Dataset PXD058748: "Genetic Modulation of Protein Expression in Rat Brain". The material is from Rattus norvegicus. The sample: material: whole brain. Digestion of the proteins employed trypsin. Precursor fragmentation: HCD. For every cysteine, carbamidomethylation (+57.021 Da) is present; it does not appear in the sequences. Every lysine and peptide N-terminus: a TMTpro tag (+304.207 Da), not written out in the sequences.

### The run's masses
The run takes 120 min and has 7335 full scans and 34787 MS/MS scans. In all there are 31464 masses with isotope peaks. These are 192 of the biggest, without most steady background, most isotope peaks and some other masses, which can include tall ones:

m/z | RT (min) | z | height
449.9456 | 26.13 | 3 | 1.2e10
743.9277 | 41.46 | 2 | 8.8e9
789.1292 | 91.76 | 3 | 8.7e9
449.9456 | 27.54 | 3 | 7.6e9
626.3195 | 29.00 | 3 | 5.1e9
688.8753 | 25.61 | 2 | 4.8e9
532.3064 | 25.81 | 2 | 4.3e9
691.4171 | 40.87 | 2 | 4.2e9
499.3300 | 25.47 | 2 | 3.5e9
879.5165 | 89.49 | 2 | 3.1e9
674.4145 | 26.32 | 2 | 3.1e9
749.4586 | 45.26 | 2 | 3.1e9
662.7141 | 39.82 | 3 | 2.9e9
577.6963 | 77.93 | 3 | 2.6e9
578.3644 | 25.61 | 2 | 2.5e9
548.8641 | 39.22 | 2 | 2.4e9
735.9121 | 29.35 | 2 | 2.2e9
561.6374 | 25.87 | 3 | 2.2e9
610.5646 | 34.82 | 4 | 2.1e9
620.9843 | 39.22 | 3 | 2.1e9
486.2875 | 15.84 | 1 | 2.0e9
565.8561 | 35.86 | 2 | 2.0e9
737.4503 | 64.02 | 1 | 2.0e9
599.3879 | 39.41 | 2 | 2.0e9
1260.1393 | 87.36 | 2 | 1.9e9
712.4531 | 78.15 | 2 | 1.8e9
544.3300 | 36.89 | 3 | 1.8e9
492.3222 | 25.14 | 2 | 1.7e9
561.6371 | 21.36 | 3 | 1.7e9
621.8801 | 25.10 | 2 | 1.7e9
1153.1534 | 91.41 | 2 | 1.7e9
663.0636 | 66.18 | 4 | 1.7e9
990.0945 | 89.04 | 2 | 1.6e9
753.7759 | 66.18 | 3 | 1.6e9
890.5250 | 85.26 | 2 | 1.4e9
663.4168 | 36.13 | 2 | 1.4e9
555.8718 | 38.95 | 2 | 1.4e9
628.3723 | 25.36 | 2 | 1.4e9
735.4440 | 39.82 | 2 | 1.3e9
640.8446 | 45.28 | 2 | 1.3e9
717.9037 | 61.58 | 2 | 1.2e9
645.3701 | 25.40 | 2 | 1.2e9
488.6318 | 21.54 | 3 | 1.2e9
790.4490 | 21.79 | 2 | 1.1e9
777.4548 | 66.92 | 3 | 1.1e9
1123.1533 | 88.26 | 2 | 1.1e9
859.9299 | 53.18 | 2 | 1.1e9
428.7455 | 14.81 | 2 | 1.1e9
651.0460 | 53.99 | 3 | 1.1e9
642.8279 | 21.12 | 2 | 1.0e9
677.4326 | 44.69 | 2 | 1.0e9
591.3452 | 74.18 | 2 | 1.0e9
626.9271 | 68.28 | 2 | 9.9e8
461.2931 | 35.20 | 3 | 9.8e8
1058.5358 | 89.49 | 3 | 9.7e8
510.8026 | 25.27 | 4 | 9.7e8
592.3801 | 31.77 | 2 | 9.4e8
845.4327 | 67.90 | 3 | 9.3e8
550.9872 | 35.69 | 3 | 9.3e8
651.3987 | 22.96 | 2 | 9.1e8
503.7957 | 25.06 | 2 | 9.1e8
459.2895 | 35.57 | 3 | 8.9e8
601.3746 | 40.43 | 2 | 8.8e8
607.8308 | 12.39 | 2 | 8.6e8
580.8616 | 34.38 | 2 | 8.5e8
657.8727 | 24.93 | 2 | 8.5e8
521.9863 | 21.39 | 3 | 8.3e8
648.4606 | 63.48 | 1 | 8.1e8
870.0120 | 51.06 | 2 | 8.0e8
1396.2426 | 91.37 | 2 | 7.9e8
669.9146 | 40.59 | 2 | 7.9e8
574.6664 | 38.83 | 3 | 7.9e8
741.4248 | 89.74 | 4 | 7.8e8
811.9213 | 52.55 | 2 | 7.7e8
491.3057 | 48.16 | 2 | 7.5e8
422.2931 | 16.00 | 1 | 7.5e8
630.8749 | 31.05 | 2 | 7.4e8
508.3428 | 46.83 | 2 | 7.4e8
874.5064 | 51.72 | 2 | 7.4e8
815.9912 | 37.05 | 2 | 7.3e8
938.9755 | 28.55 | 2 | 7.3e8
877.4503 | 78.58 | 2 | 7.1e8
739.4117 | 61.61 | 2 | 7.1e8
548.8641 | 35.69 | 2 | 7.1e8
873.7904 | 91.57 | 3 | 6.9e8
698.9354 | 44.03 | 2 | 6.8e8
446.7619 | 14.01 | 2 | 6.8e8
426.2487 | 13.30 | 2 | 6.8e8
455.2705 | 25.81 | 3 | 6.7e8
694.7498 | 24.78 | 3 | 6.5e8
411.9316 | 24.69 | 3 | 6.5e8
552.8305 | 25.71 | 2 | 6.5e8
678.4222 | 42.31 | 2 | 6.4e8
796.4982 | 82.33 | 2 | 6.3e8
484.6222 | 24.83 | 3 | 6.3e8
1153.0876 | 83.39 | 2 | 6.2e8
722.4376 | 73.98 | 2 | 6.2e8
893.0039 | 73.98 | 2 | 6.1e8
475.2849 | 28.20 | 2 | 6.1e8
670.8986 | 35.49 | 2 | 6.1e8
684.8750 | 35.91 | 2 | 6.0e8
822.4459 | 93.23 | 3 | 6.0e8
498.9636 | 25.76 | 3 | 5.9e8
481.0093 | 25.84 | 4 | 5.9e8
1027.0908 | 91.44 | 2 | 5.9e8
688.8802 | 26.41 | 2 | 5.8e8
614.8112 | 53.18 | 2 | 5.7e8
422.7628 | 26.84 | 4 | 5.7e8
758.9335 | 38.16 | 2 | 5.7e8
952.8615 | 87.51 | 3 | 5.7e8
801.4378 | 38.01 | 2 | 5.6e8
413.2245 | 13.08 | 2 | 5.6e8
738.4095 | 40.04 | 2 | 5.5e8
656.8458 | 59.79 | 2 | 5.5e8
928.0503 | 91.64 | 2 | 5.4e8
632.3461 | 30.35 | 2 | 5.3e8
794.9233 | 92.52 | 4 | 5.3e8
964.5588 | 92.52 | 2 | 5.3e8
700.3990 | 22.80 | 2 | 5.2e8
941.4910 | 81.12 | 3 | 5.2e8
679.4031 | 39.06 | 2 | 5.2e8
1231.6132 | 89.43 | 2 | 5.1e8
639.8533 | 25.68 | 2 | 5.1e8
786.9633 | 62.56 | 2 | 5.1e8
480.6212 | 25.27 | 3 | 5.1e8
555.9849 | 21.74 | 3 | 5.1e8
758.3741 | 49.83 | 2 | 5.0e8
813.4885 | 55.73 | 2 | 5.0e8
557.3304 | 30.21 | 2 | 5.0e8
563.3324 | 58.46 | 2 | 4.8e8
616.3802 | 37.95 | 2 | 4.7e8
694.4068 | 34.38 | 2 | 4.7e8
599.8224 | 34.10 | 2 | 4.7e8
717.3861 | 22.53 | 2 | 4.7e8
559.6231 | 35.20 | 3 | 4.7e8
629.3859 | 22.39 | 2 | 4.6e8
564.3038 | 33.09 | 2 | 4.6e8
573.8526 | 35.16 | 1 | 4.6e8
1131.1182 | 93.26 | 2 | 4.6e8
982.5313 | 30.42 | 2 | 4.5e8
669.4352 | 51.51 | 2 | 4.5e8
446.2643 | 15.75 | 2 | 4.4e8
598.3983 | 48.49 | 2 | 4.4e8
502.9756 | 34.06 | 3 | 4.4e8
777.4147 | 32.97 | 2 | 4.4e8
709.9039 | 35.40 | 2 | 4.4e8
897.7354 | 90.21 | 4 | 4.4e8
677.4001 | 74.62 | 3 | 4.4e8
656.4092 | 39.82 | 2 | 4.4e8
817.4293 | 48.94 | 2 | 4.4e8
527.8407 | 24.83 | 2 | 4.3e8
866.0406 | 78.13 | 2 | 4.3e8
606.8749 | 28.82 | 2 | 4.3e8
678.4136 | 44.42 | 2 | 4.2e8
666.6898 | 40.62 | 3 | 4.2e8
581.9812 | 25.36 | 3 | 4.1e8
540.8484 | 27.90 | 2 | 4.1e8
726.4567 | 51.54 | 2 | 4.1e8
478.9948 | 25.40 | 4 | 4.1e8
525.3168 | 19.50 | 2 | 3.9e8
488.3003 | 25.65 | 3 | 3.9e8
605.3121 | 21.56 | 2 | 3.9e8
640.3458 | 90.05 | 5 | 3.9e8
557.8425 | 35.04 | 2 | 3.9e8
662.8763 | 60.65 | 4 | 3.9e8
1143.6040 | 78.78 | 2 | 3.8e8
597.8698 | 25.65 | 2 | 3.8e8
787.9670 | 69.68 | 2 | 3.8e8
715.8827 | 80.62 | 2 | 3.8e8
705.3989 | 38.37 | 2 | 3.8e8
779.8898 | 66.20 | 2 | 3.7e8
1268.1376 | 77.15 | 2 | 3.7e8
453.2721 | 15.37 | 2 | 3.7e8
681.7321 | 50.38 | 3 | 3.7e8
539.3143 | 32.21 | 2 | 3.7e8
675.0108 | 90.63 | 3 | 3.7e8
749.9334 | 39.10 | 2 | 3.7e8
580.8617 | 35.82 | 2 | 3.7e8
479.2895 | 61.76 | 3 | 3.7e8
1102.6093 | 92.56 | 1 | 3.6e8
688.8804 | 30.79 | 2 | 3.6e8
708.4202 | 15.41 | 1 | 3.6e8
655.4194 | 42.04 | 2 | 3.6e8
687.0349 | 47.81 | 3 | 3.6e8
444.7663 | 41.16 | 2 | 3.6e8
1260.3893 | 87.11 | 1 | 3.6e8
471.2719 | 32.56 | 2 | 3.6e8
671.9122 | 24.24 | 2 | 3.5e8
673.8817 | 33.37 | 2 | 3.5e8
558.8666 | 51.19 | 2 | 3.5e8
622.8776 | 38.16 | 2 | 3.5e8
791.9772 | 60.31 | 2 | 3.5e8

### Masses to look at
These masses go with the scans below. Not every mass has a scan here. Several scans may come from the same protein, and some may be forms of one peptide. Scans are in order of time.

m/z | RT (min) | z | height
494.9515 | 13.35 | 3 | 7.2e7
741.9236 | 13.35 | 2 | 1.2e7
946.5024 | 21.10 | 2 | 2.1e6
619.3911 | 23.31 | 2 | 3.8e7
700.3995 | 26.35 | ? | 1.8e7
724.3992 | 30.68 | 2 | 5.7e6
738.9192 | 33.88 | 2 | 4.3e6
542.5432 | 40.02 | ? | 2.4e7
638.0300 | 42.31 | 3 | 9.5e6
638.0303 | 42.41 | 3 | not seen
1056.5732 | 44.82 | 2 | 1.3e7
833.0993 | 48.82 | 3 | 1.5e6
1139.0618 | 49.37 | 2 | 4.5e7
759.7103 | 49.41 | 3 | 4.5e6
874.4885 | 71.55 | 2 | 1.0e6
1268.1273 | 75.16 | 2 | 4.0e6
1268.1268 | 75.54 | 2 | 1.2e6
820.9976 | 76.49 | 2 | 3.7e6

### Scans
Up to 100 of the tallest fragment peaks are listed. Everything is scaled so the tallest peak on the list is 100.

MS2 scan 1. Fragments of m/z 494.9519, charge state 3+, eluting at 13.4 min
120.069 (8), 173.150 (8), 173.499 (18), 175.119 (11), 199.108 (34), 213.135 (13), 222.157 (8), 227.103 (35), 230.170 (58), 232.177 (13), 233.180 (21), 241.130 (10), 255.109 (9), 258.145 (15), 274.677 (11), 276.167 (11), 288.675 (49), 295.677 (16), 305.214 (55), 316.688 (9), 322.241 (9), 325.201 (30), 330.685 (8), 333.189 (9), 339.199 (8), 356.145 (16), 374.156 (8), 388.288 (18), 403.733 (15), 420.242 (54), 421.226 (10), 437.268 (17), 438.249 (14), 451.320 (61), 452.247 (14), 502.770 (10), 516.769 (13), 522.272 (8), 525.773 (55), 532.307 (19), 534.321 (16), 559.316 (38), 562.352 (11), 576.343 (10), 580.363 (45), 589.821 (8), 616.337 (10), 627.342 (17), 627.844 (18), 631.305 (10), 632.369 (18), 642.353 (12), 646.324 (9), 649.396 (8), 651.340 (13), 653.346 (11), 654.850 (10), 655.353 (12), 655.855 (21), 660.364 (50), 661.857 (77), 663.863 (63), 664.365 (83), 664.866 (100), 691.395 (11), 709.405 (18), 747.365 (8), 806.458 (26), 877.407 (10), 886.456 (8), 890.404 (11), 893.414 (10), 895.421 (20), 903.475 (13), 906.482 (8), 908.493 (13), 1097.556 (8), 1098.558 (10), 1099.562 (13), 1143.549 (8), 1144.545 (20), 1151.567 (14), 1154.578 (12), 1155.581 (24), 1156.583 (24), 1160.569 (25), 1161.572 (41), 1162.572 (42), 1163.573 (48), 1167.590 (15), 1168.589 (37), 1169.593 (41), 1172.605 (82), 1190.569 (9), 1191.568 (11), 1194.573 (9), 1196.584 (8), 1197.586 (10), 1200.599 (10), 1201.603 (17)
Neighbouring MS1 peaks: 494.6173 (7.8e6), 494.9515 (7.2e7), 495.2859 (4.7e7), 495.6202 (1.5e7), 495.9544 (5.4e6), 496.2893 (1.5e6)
Candidate sequences: {"DRTPEEK": "99%"}
Source protein: Microtubule-associated protein 1A (Map1a, P34926)
Peak annotations: 451.320 (y1), 580.363 (y2), 709.405 (y3), 806.458 (y4), 403.733 (y4++), 532.307 (y6++), 420.242 (b1), 576.343 (b2), 288.675 (b2++), 339.199 (b3++), 452.247 (b5++), 516.769 (b6++), 562.352 (y2-H2O), 691.395 (y3-H2O), 559.316 (b2-NH3), 660.364 (b3-NH3), 330.685 (b3-NH3++), 886.456 (b5-NH3), 649.396 (a3), 356.145 (PEE internal), 305.214 (tag ion)

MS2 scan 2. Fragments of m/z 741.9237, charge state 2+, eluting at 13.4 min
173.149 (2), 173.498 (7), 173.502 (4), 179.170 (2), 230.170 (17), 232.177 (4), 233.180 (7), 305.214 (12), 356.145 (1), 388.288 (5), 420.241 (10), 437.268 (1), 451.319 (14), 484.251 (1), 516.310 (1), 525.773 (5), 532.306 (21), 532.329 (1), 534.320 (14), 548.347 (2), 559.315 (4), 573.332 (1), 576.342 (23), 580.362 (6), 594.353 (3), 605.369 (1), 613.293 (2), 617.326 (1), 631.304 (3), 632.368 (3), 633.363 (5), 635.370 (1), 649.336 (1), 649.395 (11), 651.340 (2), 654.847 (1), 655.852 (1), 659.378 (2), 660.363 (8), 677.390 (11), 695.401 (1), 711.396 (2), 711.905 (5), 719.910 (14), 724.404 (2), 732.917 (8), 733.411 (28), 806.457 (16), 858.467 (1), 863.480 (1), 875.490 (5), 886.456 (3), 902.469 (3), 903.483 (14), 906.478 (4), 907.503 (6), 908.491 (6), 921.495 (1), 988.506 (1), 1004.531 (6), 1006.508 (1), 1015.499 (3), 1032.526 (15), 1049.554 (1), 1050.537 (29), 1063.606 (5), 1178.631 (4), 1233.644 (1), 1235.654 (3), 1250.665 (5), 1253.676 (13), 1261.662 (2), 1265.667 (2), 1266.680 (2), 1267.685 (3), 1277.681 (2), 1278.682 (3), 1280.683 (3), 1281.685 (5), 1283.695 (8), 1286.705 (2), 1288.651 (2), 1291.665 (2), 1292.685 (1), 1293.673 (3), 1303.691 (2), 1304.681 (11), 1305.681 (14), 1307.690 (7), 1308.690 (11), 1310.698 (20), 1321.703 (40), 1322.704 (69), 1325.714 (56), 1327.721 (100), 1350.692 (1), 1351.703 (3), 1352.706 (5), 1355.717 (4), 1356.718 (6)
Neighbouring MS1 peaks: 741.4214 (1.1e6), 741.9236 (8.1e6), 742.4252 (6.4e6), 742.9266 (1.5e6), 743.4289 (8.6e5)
The same neutral mass as scan 1, at another charge and at about the same time. The peaks in common include that scan's b1, b2, y1, y2, y4 and y6++.
Candidate sequences: {"DRTPEEK": "98%"}
Source protein: Microtubule-associated protein 1A (Map1a, P34926)
Peak annotations: 451.319 (y1), 580.362 (y2), 806.457 (y4), 907.503 (y5), 1063.606 (y6), 532.306 (y6++), 420.241 (b1), 576.342 (b2), 677.390 (b3), 903.483 (b5), 1032.526 (b6), 559.315 (b2-NH3), 659.378 (b3-H2O), 660.363 (b3-NH3), 886.456 (b5-NH3), 1015.499 (b6-NH3), 548.347 (a2), 649.395 (a3), 875.490 (a5), 1004.531 (a6), 732.917 (p-H2O++), 733.411 (p-NH3++), 356.145 (PEE internal), 484.251 (RTPE internal), 305.214 (tag ion)

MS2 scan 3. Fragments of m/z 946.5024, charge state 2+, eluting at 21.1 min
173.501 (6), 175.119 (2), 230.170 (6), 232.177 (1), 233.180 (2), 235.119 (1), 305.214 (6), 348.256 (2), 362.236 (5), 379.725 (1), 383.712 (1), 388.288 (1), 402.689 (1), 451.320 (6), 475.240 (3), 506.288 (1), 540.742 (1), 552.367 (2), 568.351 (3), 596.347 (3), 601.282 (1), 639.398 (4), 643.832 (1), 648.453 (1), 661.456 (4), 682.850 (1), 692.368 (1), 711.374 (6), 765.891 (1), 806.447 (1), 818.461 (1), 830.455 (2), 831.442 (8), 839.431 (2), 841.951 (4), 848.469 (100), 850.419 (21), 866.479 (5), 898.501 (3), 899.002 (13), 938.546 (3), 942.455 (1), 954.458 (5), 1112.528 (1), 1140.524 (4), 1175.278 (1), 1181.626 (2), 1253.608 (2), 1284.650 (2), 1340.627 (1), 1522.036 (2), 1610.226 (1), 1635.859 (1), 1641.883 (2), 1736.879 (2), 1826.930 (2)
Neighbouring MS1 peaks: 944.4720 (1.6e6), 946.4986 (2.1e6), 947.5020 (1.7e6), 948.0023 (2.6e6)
Candidate sequences: {"GPHDQDGELSTK": "99%"}
Source protein: P-type phospholipid transporter (Abcb1a, A0A9K3Y745)
Peak annotations: 451.320 (y1), 552.367 (y2), 639.398 (y3), 938.546 (y6), 1181.626 (y8), 765.891 (y11++), 362.236 (b1), 596.347 (b3), 711.374 (b4), 839.431 (b5), 954.458 (b6), 1140.524 (b8), 1253.608 (b9), 1340.627 (b10), 568.351 (a3), 1112.528 (a8), 305.214 (tag ion)

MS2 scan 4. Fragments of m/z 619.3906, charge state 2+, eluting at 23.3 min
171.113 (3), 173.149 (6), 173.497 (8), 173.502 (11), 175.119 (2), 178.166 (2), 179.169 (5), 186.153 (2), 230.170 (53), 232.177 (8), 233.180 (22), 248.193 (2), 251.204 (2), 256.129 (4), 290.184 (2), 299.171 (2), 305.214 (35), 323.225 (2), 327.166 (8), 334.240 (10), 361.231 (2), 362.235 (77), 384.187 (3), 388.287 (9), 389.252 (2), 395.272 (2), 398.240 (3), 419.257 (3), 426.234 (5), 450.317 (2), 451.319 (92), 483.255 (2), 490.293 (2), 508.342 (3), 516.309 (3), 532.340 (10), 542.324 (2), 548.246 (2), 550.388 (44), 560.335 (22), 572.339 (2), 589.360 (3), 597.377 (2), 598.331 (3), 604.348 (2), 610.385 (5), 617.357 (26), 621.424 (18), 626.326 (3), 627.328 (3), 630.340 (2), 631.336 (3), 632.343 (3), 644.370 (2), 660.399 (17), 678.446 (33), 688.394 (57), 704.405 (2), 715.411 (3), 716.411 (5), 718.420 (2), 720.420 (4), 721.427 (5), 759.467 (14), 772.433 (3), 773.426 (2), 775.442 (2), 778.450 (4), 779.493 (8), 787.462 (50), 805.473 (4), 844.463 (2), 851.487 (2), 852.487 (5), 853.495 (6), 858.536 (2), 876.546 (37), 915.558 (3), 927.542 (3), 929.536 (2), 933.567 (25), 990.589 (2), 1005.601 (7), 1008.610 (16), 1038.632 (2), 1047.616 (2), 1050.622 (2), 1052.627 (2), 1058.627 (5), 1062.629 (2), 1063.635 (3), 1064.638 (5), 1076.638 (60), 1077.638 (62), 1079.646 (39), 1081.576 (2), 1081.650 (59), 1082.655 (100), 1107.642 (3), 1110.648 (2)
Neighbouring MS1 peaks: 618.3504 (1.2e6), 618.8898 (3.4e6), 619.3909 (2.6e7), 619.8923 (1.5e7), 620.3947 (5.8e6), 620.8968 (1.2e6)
Candidate sequences: {"GPTGAVK": "99%"}
Source protein: Similar to human chromosome 12 open reading frame 75 (C7h12orf75, A0A0G2KB69)
Peak annotations: 451.319 (y1), 550.388 (y2), 621.424 (y3), 678.446 (y4), 779.493 (y5), 876.546 (y6), 362.235 (b1), 560.335 (b3), 617.357 (b4), 688.394 (b5), 787.462 (b6), 858.536 (y6-H2O), 542.324 (b3-H2O), 334.240 (a1), 532.340 (a3), 589.360 (a4), 660.399 (a5), 759.467 (a6), 610.385 (p-H2O++), 171.113 (AV internal), 256.129 (PTG internal), 327.166 (PTGA internal), 426.234 (PTGAV internal), 305.214 (tag ion)

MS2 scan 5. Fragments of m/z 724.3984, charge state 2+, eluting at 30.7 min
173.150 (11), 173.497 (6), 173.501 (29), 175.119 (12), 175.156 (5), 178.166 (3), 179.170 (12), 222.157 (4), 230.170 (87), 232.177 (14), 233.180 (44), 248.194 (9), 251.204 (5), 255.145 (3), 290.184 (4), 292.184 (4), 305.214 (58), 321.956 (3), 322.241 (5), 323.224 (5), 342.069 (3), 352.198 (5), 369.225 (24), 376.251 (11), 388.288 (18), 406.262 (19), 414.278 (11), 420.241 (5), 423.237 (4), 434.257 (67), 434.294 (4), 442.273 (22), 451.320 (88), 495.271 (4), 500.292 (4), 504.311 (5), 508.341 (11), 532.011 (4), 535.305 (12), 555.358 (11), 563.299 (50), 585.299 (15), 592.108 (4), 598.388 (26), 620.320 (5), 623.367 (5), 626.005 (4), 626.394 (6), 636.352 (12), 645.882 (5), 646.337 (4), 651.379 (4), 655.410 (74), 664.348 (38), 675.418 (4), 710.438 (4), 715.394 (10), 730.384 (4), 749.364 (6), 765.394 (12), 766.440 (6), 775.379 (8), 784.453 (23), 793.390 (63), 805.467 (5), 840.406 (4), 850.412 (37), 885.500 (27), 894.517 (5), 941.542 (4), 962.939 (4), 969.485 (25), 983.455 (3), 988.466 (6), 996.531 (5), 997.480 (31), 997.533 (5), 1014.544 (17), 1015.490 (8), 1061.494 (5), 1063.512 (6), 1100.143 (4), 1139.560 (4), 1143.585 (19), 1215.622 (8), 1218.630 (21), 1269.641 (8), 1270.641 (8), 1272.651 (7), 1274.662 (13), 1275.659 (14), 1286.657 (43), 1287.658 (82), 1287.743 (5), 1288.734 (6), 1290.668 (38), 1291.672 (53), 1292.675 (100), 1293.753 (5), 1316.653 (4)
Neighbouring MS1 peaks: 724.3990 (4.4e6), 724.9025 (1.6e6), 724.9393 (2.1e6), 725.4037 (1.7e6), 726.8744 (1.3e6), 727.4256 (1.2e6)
Candidate sequences: {"EETEGFK": "99%"}
Source protein: Parafibromin (Cdc73, Q4V8C8)
Peak annotations: 451.320 (y1), 598.388 (y2), 655.410 (y3), 784.453 (y4), 885.500 (y5), 1014.544 (y6), 434.257 (b1), 563.299 (b2), 664.348 (b3), 793.390 (b4), 850.412 (b5), 997.480 (b6), 434.294 (y1-NH3), 766.440 (y4-H2O), 996.531 (y6-H2O), 646.337 (b3-H2O), 775.379 (b4-H2O), 406.262 (a1), 535.305 (a2), 636.352 (a3), 765.394 (a4), 969.485 (a6), 715.394 (p-H2O++), 305.214 (tag ion), 997.533 (y6-H2O iso1)

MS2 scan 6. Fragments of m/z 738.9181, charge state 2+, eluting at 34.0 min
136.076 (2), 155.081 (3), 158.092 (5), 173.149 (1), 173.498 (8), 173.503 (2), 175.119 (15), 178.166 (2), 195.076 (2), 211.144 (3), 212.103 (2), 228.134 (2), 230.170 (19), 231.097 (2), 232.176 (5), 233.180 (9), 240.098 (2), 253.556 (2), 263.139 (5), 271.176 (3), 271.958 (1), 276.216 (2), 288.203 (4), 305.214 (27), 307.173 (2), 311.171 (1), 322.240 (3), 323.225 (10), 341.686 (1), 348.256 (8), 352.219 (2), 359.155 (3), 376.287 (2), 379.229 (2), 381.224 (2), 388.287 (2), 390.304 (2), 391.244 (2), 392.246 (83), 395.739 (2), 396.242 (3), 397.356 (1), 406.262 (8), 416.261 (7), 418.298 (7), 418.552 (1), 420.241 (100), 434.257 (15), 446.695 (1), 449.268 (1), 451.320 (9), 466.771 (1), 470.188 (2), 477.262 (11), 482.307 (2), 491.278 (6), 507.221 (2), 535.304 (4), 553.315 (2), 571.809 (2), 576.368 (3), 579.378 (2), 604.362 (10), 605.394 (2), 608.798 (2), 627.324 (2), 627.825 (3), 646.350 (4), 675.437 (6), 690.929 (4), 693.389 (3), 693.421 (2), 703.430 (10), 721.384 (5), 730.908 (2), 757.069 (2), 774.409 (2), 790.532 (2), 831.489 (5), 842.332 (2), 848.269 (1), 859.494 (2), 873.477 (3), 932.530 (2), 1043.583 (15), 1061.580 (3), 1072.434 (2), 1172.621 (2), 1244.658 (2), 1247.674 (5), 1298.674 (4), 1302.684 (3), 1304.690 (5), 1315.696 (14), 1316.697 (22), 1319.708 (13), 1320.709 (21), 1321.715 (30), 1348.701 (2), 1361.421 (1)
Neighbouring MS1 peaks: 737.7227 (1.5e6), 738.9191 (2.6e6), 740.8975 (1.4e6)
Candidate sequences: {"EGIVQTEQIR": "99%"}
Source protein: Parafibromin (Cdc73, Q4V8C8)
Peak annotations: 175.119 (y1), 288.203 (y2), 416.261 (y3), 646.350 (y5), 774.409 (y6), 873.477 (y7), 1043.583 (y9), 434.257 (b1), 491.278 (b2), 604.362 (b3), 703.430 (b4), 831.489 (b5), 932.530 (b6), 1061.580 (b7), 158.092 (y1-NH3), 271.176 (y2-NH3), 1172.621 (b8-NH3), 406.262 (a1), 576.368 (a3), 675.437 (a4), 305.214 (tag ion)

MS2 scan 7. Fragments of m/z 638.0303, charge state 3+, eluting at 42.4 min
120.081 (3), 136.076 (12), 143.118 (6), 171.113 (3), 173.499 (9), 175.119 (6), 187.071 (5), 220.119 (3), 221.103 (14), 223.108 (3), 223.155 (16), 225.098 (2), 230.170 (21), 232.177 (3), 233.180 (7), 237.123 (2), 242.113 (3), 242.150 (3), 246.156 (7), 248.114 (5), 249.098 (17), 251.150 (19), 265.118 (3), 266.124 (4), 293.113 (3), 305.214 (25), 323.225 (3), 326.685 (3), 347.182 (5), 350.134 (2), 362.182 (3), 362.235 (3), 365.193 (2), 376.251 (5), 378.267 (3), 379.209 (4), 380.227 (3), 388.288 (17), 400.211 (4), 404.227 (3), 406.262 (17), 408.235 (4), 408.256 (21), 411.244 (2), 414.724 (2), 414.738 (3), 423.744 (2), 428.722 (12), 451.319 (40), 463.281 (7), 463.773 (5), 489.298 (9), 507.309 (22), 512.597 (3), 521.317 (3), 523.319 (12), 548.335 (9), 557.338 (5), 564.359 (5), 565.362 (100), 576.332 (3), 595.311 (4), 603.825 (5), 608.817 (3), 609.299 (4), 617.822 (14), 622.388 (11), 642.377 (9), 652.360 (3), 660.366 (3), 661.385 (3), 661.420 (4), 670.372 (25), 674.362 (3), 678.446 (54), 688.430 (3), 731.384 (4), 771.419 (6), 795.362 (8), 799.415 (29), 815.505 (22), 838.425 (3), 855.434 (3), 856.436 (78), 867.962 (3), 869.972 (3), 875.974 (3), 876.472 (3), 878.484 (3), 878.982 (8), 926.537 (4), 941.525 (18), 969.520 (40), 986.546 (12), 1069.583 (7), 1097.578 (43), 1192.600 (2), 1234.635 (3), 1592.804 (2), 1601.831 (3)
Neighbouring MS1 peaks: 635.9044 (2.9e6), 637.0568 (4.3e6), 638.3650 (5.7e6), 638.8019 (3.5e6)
Candidate sequences: {"TTYEGLQHLNK": "99%"}
Source protein: Protein FAM81A (Fam81a, D4A7T8)
Peak annotations: 451.319 (y1), 565.362 (y2), 678.446 (y3), 815.505 (y4), 408.256 (y4++), 557.338 (y7++), 406.262 (b1), 507.309 (b2), 670.372 (b3), 799.415 (b4), 856.436 (b5), 969.520 (b6), 1097.578 (b7), 1234.635 (b8), 617.822 (b8++), 674.362 (b9++), 731.384 (b10++), 548.335 (y2-NH3), 661.420 (y3-NH3), 926.537 (y5-NH3), 463.773 (y5-NH3++), 489.298 (b2-H2O), 652.360 (b3-H2O), 838.425 (b5-H2O), 608.817 (b8-H2O++), 378.267 (a1), 642.377 (a3), 771.419 (a4), 941.525 (a6), 1069.583 (a7), 143.118 (GL-CO internal), 171.113 (GL internal), 187.071 (EG internal), 223.155 (HL-CO internal), 237.123 (TY-CO internal), 242.150 (LQ internal), 251.150 (HL internal), 265.118 (TY internal), 266.124 (QH internal), 293.113 (YE internal), 350.134 (YEG internal), 365.193 (HLN internal), 379.209 (LQH internal), 136.076 (imm(Y)), 305.214 (tag ion)

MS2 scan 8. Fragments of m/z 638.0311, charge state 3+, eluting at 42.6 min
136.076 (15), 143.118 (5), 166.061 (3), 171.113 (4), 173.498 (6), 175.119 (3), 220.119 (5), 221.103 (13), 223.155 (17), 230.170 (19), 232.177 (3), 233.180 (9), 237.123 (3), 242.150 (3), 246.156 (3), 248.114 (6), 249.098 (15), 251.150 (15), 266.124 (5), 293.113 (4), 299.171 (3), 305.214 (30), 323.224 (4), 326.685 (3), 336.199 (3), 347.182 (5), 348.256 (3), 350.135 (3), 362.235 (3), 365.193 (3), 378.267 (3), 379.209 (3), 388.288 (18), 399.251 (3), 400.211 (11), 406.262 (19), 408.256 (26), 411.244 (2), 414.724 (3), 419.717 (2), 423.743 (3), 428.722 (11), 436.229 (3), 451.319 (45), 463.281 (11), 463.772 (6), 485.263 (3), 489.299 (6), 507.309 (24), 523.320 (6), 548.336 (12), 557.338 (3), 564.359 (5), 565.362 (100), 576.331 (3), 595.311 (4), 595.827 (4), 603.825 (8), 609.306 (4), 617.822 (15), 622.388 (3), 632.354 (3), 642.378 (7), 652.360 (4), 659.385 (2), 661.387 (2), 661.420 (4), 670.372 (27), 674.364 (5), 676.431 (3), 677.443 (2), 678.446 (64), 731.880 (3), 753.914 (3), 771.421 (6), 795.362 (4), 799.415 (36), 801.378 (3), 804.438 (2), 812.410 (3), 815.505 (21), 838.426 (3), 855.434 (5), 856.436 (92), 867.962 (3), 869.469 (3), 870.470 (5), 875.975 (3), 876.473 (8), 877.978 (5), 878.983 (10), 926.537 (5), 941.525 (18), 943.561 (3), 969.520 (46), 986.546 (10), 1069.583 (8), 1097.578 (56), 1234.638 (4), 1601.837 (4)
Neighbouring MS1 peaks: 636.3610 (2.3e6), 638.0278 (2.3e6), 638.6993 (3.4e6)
The same precursor as scan 7 and at about the same time. Recurring here: scan 7's b8++, b9++, y1, y2, y3, y4, y4++ and y7++.
Candidate sequences: {"TTYEGLQHLNK": "99%"}
Source protein: Protein FAM81A (Fam81a, D4A7T8)
Peak annotations: 451.319 (y1), 565.362 (y2), 678.446 (y3), 815.505 (y4), 408.256 (y4++), 943.561 (y5), 557.338 (y7++), 753.914 (y10++), 406.262 (b1), 507.309 (b2), 670.372 (b3), 799.415 (b4), 856.436 (b5), 969.520 (b6), 1097.578 (b7), 1234.638 (b8), 617.822 (b8++), 674.364 (b9++), 548.336 (y2-NH3), 661.420 (y3-NH3), 926.537 (y5-NH3), 463.772 (y5-NH3++), 489.299 (b2-H2O), 652.360 (b3-H2O), 838.426 (b5-H2O), 609.306 (b8-NH3++), 378.267 (a1), 642.378 (a3), 771.421 (a4), 941.525 (a6), 1069.583 (a7), 632.354 (p-NH3+++), 143.118 (GL-CO internal), 171.113 (GL internal), 223.155 (HL-CO internal), 242.150 (LQ internal), 251.150 (HL internal), 266.124 (QH internal), 293.113 (YE internal), 299.171 (GLQ internal), 350.135 (YEG internal), 365.193 (HLN internal), 379.209 (LQH internal), 436.229 (GLQH internal), 136.076 (imm(Y)), 305.214 (tag ion)

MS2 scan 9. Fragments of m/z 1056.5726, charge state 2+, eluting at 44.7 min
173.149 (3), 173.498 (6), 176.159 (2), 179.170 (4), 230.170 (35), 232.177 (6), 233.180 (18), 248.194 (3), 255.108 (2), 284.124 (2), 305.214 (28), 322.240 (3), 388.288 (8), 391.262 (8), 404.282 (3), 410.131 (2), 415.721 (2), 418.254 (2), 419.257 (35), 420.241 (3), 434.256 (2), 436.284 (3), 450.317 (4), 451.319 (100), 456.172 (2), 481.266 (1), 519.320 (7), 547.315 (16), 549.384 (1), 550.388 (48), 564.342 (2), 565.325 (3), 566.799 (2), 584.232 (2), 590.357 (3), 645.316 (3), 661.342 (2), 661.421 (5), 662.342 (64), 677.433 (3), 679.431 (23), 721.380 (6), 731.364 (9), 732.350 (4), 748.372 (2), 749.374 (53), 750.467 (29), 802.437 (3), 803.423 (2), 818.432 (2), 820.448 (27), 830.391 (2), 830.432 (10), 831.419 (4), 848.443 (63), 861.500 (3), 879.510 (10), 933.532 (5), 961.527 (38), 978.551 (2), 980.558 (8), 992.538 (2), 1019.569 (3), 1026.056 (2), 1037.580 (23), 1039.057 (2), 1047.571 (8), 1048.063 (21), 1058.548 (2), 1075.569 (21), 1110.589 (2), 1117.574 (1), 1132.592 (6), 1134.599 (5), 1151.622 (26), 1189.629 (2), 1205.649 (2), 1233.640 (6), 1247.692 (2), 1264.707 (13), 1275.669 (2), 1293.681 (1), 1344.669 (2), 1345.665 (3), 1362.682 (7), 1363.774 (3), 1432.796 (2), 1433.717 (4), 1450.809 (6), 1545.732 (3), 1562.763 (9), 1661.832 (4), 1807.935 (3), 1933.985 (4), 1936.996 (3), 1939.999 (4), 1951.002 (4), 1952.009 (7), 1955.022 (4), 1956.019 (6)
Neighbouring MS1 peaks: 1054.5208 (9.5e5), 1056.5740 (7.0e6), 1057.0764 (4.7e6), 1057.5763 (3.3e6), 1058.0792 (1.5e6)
Candidate sequences: {"NQDSVINGTEAEVK": "99%"}
Source protein: RCG61894, isoform CRA_b (rCG_61894, A6H9W0)
Peak annotations: 451.319 (y1), 550.388 (y2), 679.431 (y3), 750.467 (y4), 879.510 (y5), 980.558 (y6), 1037.580 (y7), 1151.622 (y8), 1264.707 (y9), 1363.774 (y10), 1450.809 (y11), 419.257 (b1), 547.315 (b2), 662.342 (b3), 749.374 (b4), 848.443 (b5), 961.527 (b6), 1075.569 (b7), 1132.592 (b8), 1233.640 (b9), 1362.682 (b10), 1433.717 (b11), 1562.763 (b12), 1661.832 (b13), 661.421 (y3-H2O), 861.500 (y5-H2O), 1019.569 (y7-H2O), 1134.599 (y8-NH3), 1432.796 (y11-H2O), 645.316 (b3-NH3), 731.364 (b4-H2O), 732.350 (b4-NH3), 830.432 (b5-H2O), 831.419 (b5-NH3), 1058.548 (b7-NH3), 1344.669 (b10-H2O), 1345.665 (b10-NH3), 1545.732 (b12-NH3), 391.262 (a1), 519.320 (a2), 721.380 (a4), 820.448 (a5), 933.532 (a6), 1205.649 (a9), 1047.571 (p-H2O++), 1048.063 (p-NH3++), 305.214 (tag ion)

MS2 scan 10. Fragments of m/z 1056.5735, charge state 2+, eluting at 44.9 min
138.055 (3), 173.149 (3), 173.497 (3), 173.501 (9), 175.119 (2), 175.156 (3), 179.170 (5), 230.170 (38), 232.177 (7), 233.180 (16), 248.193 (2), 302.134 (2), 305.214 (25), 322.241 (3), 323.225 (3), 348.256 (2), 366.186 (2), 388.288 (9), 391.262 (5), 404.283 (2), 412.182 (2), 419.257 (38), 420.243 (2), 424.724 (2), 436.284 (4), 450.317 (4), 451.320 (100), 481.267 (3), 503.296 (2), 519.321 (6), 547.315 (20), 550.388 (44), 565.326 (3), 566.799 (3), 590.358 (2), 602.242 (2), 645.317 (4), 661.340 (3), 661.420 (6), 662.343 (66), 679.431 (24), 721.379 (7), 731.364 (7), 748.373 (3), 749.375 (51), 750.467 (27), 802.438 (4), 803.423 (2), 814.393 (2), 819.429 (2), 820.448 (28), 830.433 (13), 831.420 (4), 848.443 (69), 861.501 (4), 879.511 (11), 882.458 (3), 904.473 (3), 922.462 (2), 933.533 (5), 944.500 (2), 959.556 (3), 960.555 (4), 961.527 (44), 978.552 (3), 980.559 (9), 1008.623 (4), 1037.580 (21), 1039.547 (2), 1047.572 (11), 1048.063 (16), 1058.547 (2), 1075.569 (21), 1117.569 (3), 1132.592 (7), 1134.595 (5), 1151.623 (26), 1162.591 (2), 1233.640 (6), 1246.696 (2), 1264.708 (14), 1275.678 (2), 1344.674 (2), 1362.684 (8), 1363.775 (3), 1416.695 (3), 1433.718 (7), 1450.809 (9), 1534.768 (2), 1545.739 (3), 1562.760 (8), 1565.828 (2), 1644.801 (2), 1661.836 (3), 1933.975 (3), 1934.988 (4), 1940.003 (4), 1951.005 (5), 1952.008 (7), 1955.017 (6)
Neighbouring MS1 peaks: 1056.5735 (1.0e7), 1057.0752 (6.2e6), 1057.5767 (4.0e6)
The same precursor as scan 9 and at about the same time. Recurring here: that scan's y4, y5, y6, y7, y8, y9, y10 and y11.
Candidate sequences: {"NQDSVINGTEAEVK": "99%"}
Source protein: RCG61894, isoform CRA_b (rCG_61894, A6H9W0)
Peak annotations: 451.320 (y1), 550.388 (y2), 679.431 (y3), 750.467 (y4), 879.511 (y5), 980.559 (y6), 1037.580 (y7), 1151.623 (y8), 1264.708 (y9), 1363.775 (y10), 1450.809 (y11), 1565.828 (y12), 419.257 (b1), 547.315 (b2), 662.343 (b3), 749.375 (b4), 848.443 (b5), 961.527 (b6), 1075.569 (b7), 1132.592 (b8), 1233.640 (b9), 1362.684 (b10), 1433.718 (b11), 1562.760 (b12), 1661.836 (b13), 661.420 (y3-H2O), 861.501 (y5-H2O), 1134.595 (y8-NH3), 1246.696 (y9-H2O), 645.317 (b3-NH3), 731.364 (b4-H2O), 830.433 (b5-H2O), 831.420 (b5-NH3), 944.500 (b6-NH3), 1058.547 (b7-NH3), 1344.674 (b10-H2O), 1416.695 (b11-NH3), 1545.739 (b12-NH3), 1644.801 (b13-NH3), 391.262 (a1), 519.321 (a2), 721.379 (a4), 820.448 (a5), 933.533 (a6), 1534.768 (a12), 1047.572 (p-H2O++), 1048.063 (p-NH3++), 302.134 (DSV internal), 305.214 (tag ion)

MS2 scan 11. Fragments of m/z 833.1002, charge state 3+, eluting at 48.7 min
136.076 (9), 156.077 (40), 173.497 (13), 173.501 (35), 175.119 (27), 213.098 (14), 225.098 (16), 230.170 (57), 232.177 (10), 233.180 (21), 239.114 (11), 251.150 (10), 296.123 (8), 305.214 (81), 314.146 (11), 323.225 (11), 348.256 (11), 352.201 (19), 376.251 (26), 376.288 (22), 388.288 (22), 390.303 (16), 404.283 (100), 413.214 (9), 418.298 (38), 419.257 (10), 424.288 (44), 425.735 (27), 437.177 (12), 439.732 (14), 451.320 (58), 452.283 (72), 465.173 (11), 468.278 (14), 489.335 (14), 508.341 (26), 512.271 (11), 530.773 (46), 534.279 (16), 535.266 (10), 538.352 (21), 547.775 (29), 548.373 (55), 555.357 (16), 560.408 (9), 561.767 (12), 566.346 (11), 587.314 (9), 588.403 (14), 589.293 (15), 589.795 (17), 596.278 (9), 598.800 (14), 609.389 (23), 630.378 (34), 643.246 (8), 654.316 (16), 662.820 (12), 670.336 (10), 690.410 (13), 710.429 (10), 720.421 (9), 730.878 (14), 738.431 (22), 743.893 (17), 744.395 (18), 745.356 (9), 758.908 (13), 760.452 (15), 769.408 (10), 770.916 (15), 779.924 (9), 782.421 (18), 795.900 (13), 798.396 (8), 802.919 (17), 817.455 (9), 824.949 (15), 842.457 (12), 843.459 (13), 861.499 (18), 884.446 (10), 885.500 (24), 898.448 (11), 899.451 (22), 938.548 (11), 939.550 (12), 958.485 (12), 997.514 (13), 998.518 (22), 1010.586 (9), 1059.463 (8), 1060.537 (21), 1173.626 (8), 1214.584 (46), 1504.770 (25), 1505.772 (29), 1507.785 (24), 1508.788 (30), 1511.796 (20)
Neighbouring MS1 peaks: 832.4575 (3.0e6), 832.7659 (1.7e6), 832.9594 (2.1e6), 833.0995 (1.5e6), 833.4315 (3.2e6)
Candidate sequences: {"IHFDQDLHTNSPSYSK": "99%"}
Source protein: Phosphatidylserine decarboxylase proenzyme, mitochondrial (Pisd, D3ZAW2)
Peak annotations: 451.320 (y1), 538.352 (y2), 885.500 (y5), 898.448 (y13++), 418.298 (b1), 555.357 (b2), 817.455 (b4), 1060.537 (b6), 530.773 (b6++), 1173.626 (b7), 587.314 (b7++), 798.396 (b11-NH3++), 390.303 (a1), 136.076 (imm(Y)), 305.214 (tag ion)

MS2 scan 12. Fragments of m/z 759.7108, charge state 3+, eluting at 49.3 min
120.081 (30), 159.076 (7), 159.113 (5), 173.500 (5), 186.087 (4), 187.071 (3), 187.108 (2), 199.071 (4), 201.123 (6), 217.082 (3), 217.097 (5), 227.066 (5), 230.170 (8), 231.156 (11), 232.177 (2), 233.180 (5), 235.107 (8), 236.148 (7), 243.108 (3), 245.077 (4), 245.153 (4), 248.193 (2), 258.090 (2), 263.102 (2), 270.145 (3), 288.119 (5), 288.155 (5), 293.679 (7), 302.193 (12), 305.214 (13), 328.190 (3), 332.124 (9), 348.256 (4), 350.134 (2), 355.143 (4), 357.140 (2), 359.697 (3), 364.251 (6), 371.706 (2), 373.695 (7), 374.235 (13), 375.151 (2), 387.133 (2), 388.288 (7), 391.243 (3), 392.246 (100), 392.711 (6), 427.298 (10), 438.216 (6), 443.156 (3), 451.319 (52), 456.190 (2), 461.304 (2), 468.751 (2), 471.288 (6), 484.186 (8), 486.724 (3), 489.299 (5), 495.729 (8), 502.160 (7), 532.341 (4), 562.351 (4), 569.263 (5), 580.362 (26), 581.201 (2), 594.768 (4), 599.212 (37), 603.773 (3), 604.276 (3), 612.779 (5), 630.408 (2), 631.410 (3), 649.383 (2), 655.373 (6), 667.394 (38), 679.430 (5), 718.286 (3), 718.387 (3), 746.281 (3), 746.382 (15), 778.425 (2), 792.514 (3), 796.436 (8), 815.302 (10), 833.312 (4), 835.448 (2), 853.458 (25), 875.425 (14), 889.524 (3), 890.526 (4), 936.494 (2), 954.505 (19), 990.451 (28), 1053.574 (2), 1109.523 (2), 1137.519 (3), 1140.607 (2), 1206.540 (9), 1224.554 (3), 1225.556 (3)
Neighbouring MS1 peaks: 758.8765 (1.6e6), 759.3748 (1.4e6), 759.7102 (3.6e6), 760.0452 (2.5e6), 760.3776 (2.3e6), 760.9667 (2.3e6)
Candidate sequences: {"SPPCEDFSVTGESEK": "99%"}
Source protein: Microtubule-associated protein 1A (Map1a, P34926)
Peak annotations: 451.319 (y1), 580.362 (y2), 667.394 (y3), 796.436 (y4), 853.458 (y5), 954.505 (y6), 1053.574 (y7), 1140.607 (y8), 392.246 (b1), 489.299 (b2), 746.382 (b4), 875.425 (b5), 990.451 (b6), 1137.519 (b7), 1224.554 (b8), 562.351 (y2-H2O), 649.383 (y3-H2O), 778.425 (y4-H2O), 835.448 (y5-H2O), 936.494 (y6-H2O), 468.751 (y6-H2O++), 471.288 (b2-H2O), 1206.540 (b8-H2O), 364.251 (a1), 461.304 (a2), 718.387 (a4), 1109.523 (a7), 159.076 (TG internal), 159.113 (SV-CO internal), 187.071 (GE internal), 187.108 (SV internal), 199.071 (ES-H2O internal), 201.123 (VT internal), 217.082 (ES internal), 217.097 (FS-H2O internal), 227.066 (ED-H2O internal), 235.107 (FS internal), 245.077 (ED internal), 258.090 (PC internal), 263.102 (DF internal), 270.145 (SVT-H2O internal), 288.119 (TGE internal), 288.155 (SVT internal), 332.124 (DFS-H2O internal), 350.134 (DFS internal), 355.143 (PPC internal), 375.151 (TGES internal), 387.133 (PCE internal), 484.186 (PPCE internal), 502.160 (PCED internal), 599.212 (PPCED internal), 746.281 (PPCEDF internal), 120.081 (imm(F)), 305.214 (tag ion), 1225.556 (b8 iso1)

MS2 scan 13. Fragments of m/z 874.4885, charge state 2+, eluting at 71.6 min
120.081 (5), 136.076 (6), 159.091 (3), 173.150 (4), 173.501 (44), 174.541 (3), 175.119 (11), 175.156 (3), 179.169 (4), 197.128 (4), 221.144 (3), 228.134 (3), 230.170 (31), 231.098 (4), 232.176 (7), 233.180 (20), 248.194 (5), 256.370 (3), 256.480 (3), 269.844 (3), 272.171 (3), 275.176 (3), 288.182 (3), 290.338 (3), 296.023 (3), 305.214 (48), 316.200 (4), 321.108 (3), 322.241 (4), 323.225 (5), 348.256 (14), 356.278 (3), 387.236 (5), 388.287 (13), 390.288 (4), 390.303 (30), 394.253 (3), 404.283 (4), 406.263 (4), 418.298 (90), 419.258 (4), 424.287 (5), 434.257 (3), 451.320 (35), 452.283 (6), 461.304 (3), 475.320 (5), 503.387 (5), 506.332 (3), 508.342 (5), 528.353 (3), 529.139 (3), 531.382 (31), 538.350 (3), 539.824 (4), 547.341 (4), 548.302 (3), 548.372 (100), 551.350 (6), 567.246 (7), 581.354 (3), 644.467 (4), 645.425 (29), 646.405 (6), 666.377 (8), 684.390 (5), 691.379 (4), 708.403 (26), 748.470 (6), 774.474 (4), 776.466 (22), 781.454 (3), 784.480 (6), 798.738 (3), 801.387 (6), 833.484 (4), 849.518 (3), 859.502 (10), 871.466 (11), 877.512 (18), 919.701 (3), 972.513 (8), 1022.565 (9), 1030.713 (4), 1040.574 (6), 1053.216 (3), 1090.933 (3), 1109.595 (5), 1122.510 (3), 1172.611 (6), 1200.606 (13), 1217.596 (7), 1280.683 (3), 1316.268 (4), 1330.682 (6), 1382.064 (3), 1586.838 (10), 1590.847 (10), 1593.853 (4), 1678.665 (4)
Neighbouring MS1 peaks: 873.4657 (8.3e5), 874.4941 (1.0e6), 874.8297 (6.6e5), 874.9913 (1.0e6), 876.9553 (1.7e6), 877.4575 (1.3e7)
Candidate sequences: {"LINMTYCPK": "99%"}
Source protein: MAP kinase-activating death domain protein (Madd, O08873)
Peak annotations: 451.320 (y1), 548.372 (y2), 708.403 (y3), 871.466 (y4), 972.513 (y5), 1217.596 (y7), 1330.682 (y8), 418.298 (b1), 531.382 (b2), 645.425 (b3), 776.466 (b4), 877.512 (b5), 1040.574 (b6), 1200.606 (b7), 691.379 (y3-NH3), 859.502 (b5-H2O), 1022.565 (b6-H2O), 390.303 (a1), 503.387 (a2), 748.470 (a4), 849.518 (a5), 1172.611 (a7), 228.134 (IN internal), 136.076 (imm(Y)), 305.214 (tag ion)

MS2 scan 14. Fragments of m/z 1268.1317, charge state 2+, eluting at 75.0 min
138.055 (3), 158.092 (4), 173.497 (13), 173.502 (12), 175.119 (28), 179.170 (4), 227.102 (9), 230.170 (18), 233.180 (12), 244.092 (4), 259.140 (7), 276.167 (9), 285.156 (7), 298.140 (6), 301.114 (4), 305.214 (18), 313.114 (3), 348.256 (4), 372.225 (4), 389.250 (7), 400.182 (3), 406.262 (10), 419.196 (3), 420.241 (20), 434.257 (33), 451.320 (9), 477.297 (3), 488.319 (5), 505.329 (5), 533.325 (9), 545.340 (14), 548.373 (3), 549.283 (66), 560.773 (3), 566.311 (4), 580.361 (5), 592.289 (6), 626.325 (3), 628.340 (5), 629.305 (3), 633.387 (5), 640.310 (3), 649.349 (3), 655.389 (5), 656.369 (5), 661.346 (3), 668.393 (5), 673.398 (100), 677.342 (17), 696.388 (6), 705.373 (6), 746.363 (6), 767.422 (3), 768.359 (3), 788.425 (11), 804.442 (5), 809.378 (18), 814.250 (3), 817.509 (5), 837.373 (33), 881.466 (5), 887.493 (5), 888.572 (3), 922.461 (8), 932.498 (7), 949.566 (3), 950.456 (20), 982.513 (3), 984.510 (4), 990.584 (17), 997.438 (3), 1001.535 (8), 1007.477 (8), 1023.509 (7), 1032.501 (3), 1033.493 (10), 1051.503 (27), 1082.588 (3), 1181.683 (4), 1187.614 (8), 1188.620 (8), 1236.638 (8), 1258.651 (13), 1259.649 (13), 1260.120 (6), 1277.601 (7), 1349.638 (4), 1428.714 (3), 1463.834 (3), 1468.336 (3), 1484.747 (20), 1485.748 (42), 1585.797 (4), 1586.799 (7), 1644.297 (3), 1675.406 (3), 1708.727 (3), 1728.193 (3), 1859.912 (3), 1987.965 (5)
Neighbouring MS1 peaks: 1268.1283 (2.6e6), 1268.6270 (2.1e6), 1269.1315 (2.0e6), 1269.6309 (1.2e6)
Candidate sequences: {"EDQCLTPEAWNVDQGVITR": "99%"}
Source protein: RCG61894, isoform CRA_b (rCG_61894, A6H9W0)
Peak annotations: 175.119 (y1), 276.167 (y2), 389.250 (y3), 488.319 (y4), 545.340 (y5), 673.398 (y6), 788.425 (y7), 887.493 (y8), 1001.535 (y9), 1187.614 (y10), 1258.651 (y11), 1484.747 (y13), 1585.797 (y14), 434.257 (b1), 549.283 (b2), 677.342 (b3), 837.373 (b4), 950.456 (b5), 1051.503 (b6), 1277.601 (b8), 158.092 (y1-NH3), 259.140 (y2-NH3), 372.225 (y3-NH3), 655.389 (y6-H2O), 656.369 (y6-NH3), 984.510 (y9-NH3), 1033.493 (b6-H2O), 406.262 (a1), 649.349 (a3), 809.378 (a4), 922.461 (a5), 1023.509 (a6), 227.102 (PE internal), 244.092 (DQ internal), 285.156 (QGV internal), 298.140 (PEA internal), 301.114 (DQG internal), 400.182 (VDQG internal), 305.214 (tag ion), 1188.620 (y10 iso1), 1259.649 (y11 iso1), 1586.799 (y14 iso1)

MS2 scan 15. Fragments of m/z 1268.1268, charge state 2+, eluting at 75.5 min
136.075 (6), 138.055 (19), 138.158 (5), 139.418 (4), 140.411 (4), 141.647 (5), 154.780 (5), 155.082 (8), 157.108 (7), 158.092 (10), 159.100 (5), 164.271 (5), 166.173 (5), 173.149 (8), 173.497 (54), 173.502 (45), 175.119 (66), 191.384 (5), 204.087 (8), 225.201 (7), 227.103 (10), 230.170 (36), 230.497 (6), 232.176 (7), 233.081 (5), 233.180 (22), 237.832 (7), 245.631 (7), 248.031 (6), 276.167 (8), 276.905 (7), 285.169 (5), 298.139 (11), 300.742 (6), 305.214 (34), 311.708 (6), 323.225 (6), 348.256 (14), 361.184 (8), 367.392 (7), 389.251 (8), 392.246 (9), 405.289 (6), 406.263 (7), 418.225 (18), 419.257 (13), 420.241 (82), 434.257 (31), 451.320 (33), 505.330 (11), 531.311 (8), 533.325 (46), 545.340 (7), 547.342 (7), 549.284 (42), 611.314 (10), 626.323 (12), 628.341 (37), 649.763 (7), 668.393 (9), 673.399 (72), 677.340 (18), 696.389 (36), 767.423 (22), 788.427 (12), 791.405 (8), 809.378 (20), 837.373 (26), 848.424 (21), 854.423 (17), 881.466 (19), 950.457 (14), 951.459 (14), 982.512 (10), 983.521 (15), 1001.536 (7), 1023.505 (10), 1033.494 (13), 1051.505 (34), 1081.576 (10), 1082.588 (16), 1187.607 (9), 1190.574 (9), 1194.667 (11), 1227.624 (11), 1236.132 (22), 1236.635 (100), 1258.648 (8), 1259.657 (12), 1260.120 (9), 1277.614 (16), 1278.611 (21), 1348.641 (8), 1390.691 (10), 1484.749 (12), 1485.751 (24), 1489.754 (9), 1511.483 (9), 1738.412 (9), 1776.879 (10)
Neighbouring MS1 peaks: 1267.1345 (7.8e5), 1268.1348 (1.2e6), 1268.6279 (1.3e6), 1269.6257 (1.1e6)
Same precursor as scan 14. Shared peaks include scan 14's y3, y5, y6, y7, y9, y10, y11 and y13.
Candidate sequences: {"EDQCLTPEAWNVDQGVITR": "99%"}
Source protein: RCG61894, isoform CRA_b (rCG_61894, A6H9W0)
Peak annotations: 175.119 (y1), 276.167 (y2), 389.251 (y3), 545.340 (y5), 673.399 (y6), 788.427 (y7), 1001.536 (y9), 1187.607 (y10), 1258.648 (y11), 1484.749 (y13), 434.257 (b1), 549.284 (b2), 677.340 (b3), 837.373 (b4), 950.457 (b5), 1051.505 (b6), 1348.641 (b9), 157.108 (y1-H2O), 158.092 (y1-NH3), 983.521 (y9-H2O), 1033.494 (b6-H2O), 406.263 (a1), 809.378 (a4), 1023.505 (a6), 298.139 (PEA internal), 305.214 (tag ion), 951.459 (b5 iso1), 1259.657 (y11 iso1)

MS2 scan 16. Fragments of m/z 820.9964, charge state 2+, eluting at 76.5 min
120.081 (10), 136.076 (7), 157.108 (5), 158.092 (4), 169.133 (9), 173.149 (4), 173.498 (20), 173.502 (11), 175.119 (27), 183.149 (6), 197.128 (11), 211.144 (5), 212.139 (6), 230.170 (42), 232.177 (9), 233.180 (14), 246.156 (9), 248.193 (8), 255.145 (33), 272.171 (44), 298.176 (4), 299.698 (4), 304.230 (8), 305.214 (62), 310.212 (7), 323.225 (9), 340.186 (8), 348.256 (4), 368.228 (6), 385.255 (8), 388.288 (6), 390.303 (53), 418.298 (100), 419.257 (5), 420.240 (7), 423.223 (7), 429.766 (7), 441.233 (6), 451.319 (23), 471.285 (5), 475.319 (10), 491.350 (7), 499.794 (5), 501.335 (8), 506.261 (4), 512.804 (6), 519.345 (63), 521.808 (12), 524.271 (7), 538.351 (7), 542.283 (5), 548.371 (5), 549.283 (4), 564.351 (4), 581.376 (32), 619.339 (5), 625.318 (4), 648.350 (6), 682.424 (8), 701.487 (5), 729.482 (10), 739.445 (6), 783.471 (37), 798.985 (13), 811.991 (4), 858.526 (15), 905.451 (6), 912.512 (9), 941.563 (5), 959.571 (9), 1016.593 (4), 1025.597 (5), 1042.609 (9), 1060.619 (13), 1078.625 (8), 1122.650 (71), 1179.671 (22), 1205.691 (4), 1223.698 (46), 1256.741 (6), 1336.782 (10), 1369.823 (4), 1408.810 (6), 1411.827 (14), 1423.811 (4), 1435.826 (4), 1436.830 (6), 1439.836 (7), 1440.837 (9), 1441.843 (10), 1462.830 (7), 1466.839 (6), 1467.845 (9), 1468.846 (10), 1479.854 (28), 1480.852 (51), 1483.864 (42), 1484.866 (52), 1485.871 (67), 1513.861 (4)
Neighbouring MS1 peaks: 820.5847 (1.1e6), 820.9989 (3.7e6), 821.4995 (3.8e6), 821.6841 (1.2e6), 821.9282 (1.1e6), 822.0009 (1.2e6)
Candidate sequences: {"ITPLETTPVIPR": "99%"}
Source protein: Peroxisomal ATPase PEX1 (Pex1, D3ZZB2)
Peak annotations: 175.119 (y1), 272.171 (y2), 385.255 (y3), 581.376 (y5), 682.424 (y6), 783.471 (y7), 912.512 (y8), 1025.597 (y9), 1122.650 (y10), 1223.698 (y11), 418.298 (b1), 519.345 (b2), 729.482 (b4), 858.526 (b5), 959.571 (b6), 1060.619 (b7), 1256.741 (b9), 1369.823 (b10), 157.108 (y1-H2O), 158.092 (y1-NH3), 255.145 (y2-NH3), 368.228 (y3-NH3), 564.351 (y5-NH3), 1205.691 (y11-H2O), 501.335 (b2-H2O), 941.563 (b6-H2O), 1042.609 (b7-H2O), 390.303 (a1), 491.350 (a2), 701.487 (a4), 811.991 (p-H2O++), 169.133 (PV-CO internal), 183.149 (PL-CO internal), 197.128 (PV internal), 211.144 (PL internal), 298.176 (TPV internal), 310.212 (PVI internal), 340.186 (PLE internal), 441.233 (TPLE internal), 542.283 (PLETT internal), 305.214 (tag ion)

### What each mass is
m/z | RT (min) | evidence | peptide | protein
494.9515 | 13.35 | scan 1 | DRTPEEK | Map1a
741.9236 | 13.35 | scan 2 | DRTPEEK | Map1a
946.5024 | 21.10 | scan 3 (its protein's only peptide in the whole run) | GPHDQDGELSTK | Abcb1a (rests on one peptide)
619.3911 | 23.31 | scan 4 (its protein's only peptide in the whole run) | GPTGAVK | C7h12orf75 (rests on one peptide)
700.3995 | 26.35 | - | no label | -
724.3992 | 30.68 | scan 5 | EETEGFK | Cdc73
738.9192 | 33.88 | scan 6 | EGIVQTEQIR | Cdc73
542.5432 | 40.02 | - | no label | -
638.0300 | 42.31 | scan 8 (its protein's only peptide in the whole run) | TTYEGLQHLNK | Fam81a (rests on one peptide)
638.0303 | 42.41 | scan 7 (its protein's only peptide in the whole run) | TTYEGLQHLNK | Fam81a (rests on one peptide)
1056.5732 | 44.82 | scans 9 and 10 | NQDSVINGTEAEVK | RCG61894, isoform CRA_b (A6H9W0)
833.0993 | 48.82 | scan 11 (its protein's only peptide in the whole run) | IHFDQDLHTNSPSYSK | Pisd (rests on one peptide)
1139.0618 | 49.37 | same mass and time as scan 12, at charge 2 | SPPCEDFSVTGESEK | Map1a
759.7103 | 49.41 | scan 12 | SPPCEDFSVTGESEK | Map1a
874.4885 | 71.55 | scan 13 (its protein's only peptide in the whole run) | LINMTYCPK | Madd (rests on one peptide)
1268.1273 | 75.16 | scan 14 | EDQCLTPEAWNVDQGVITR | RCG61894, isoform CRA_b (A6H9W0)
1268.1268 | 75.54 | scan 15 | EDQCLTPEAWNVDQGVITR | RCG61894, isoform CRA_b (A6H9W0)
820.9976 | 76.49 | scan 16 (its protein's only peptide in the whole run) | ITPLETTPVIPR | Pex1 (rests on one peptide)

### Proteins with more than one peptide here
- Scans 1, 2 and 12: 2 peptides of Microtubule-associated protein 1A (Map1a, P34926). These scans cover residues 907-921 and 1458-1464 of its 2774 residues.
- Scans 5 and 6: 2 peptides of Parafibromin (Cdc73, Q4V8C8). These scans cover residues 162-171 and 302-308 of its 531 residues.
- Scans 9, 10, 14 and 15: 2 peptides of RCG61894, isoform CRA_b (rCG_61894, A6H9W0). These scans cover residues 201-214 and 313-331 of its 558 residues.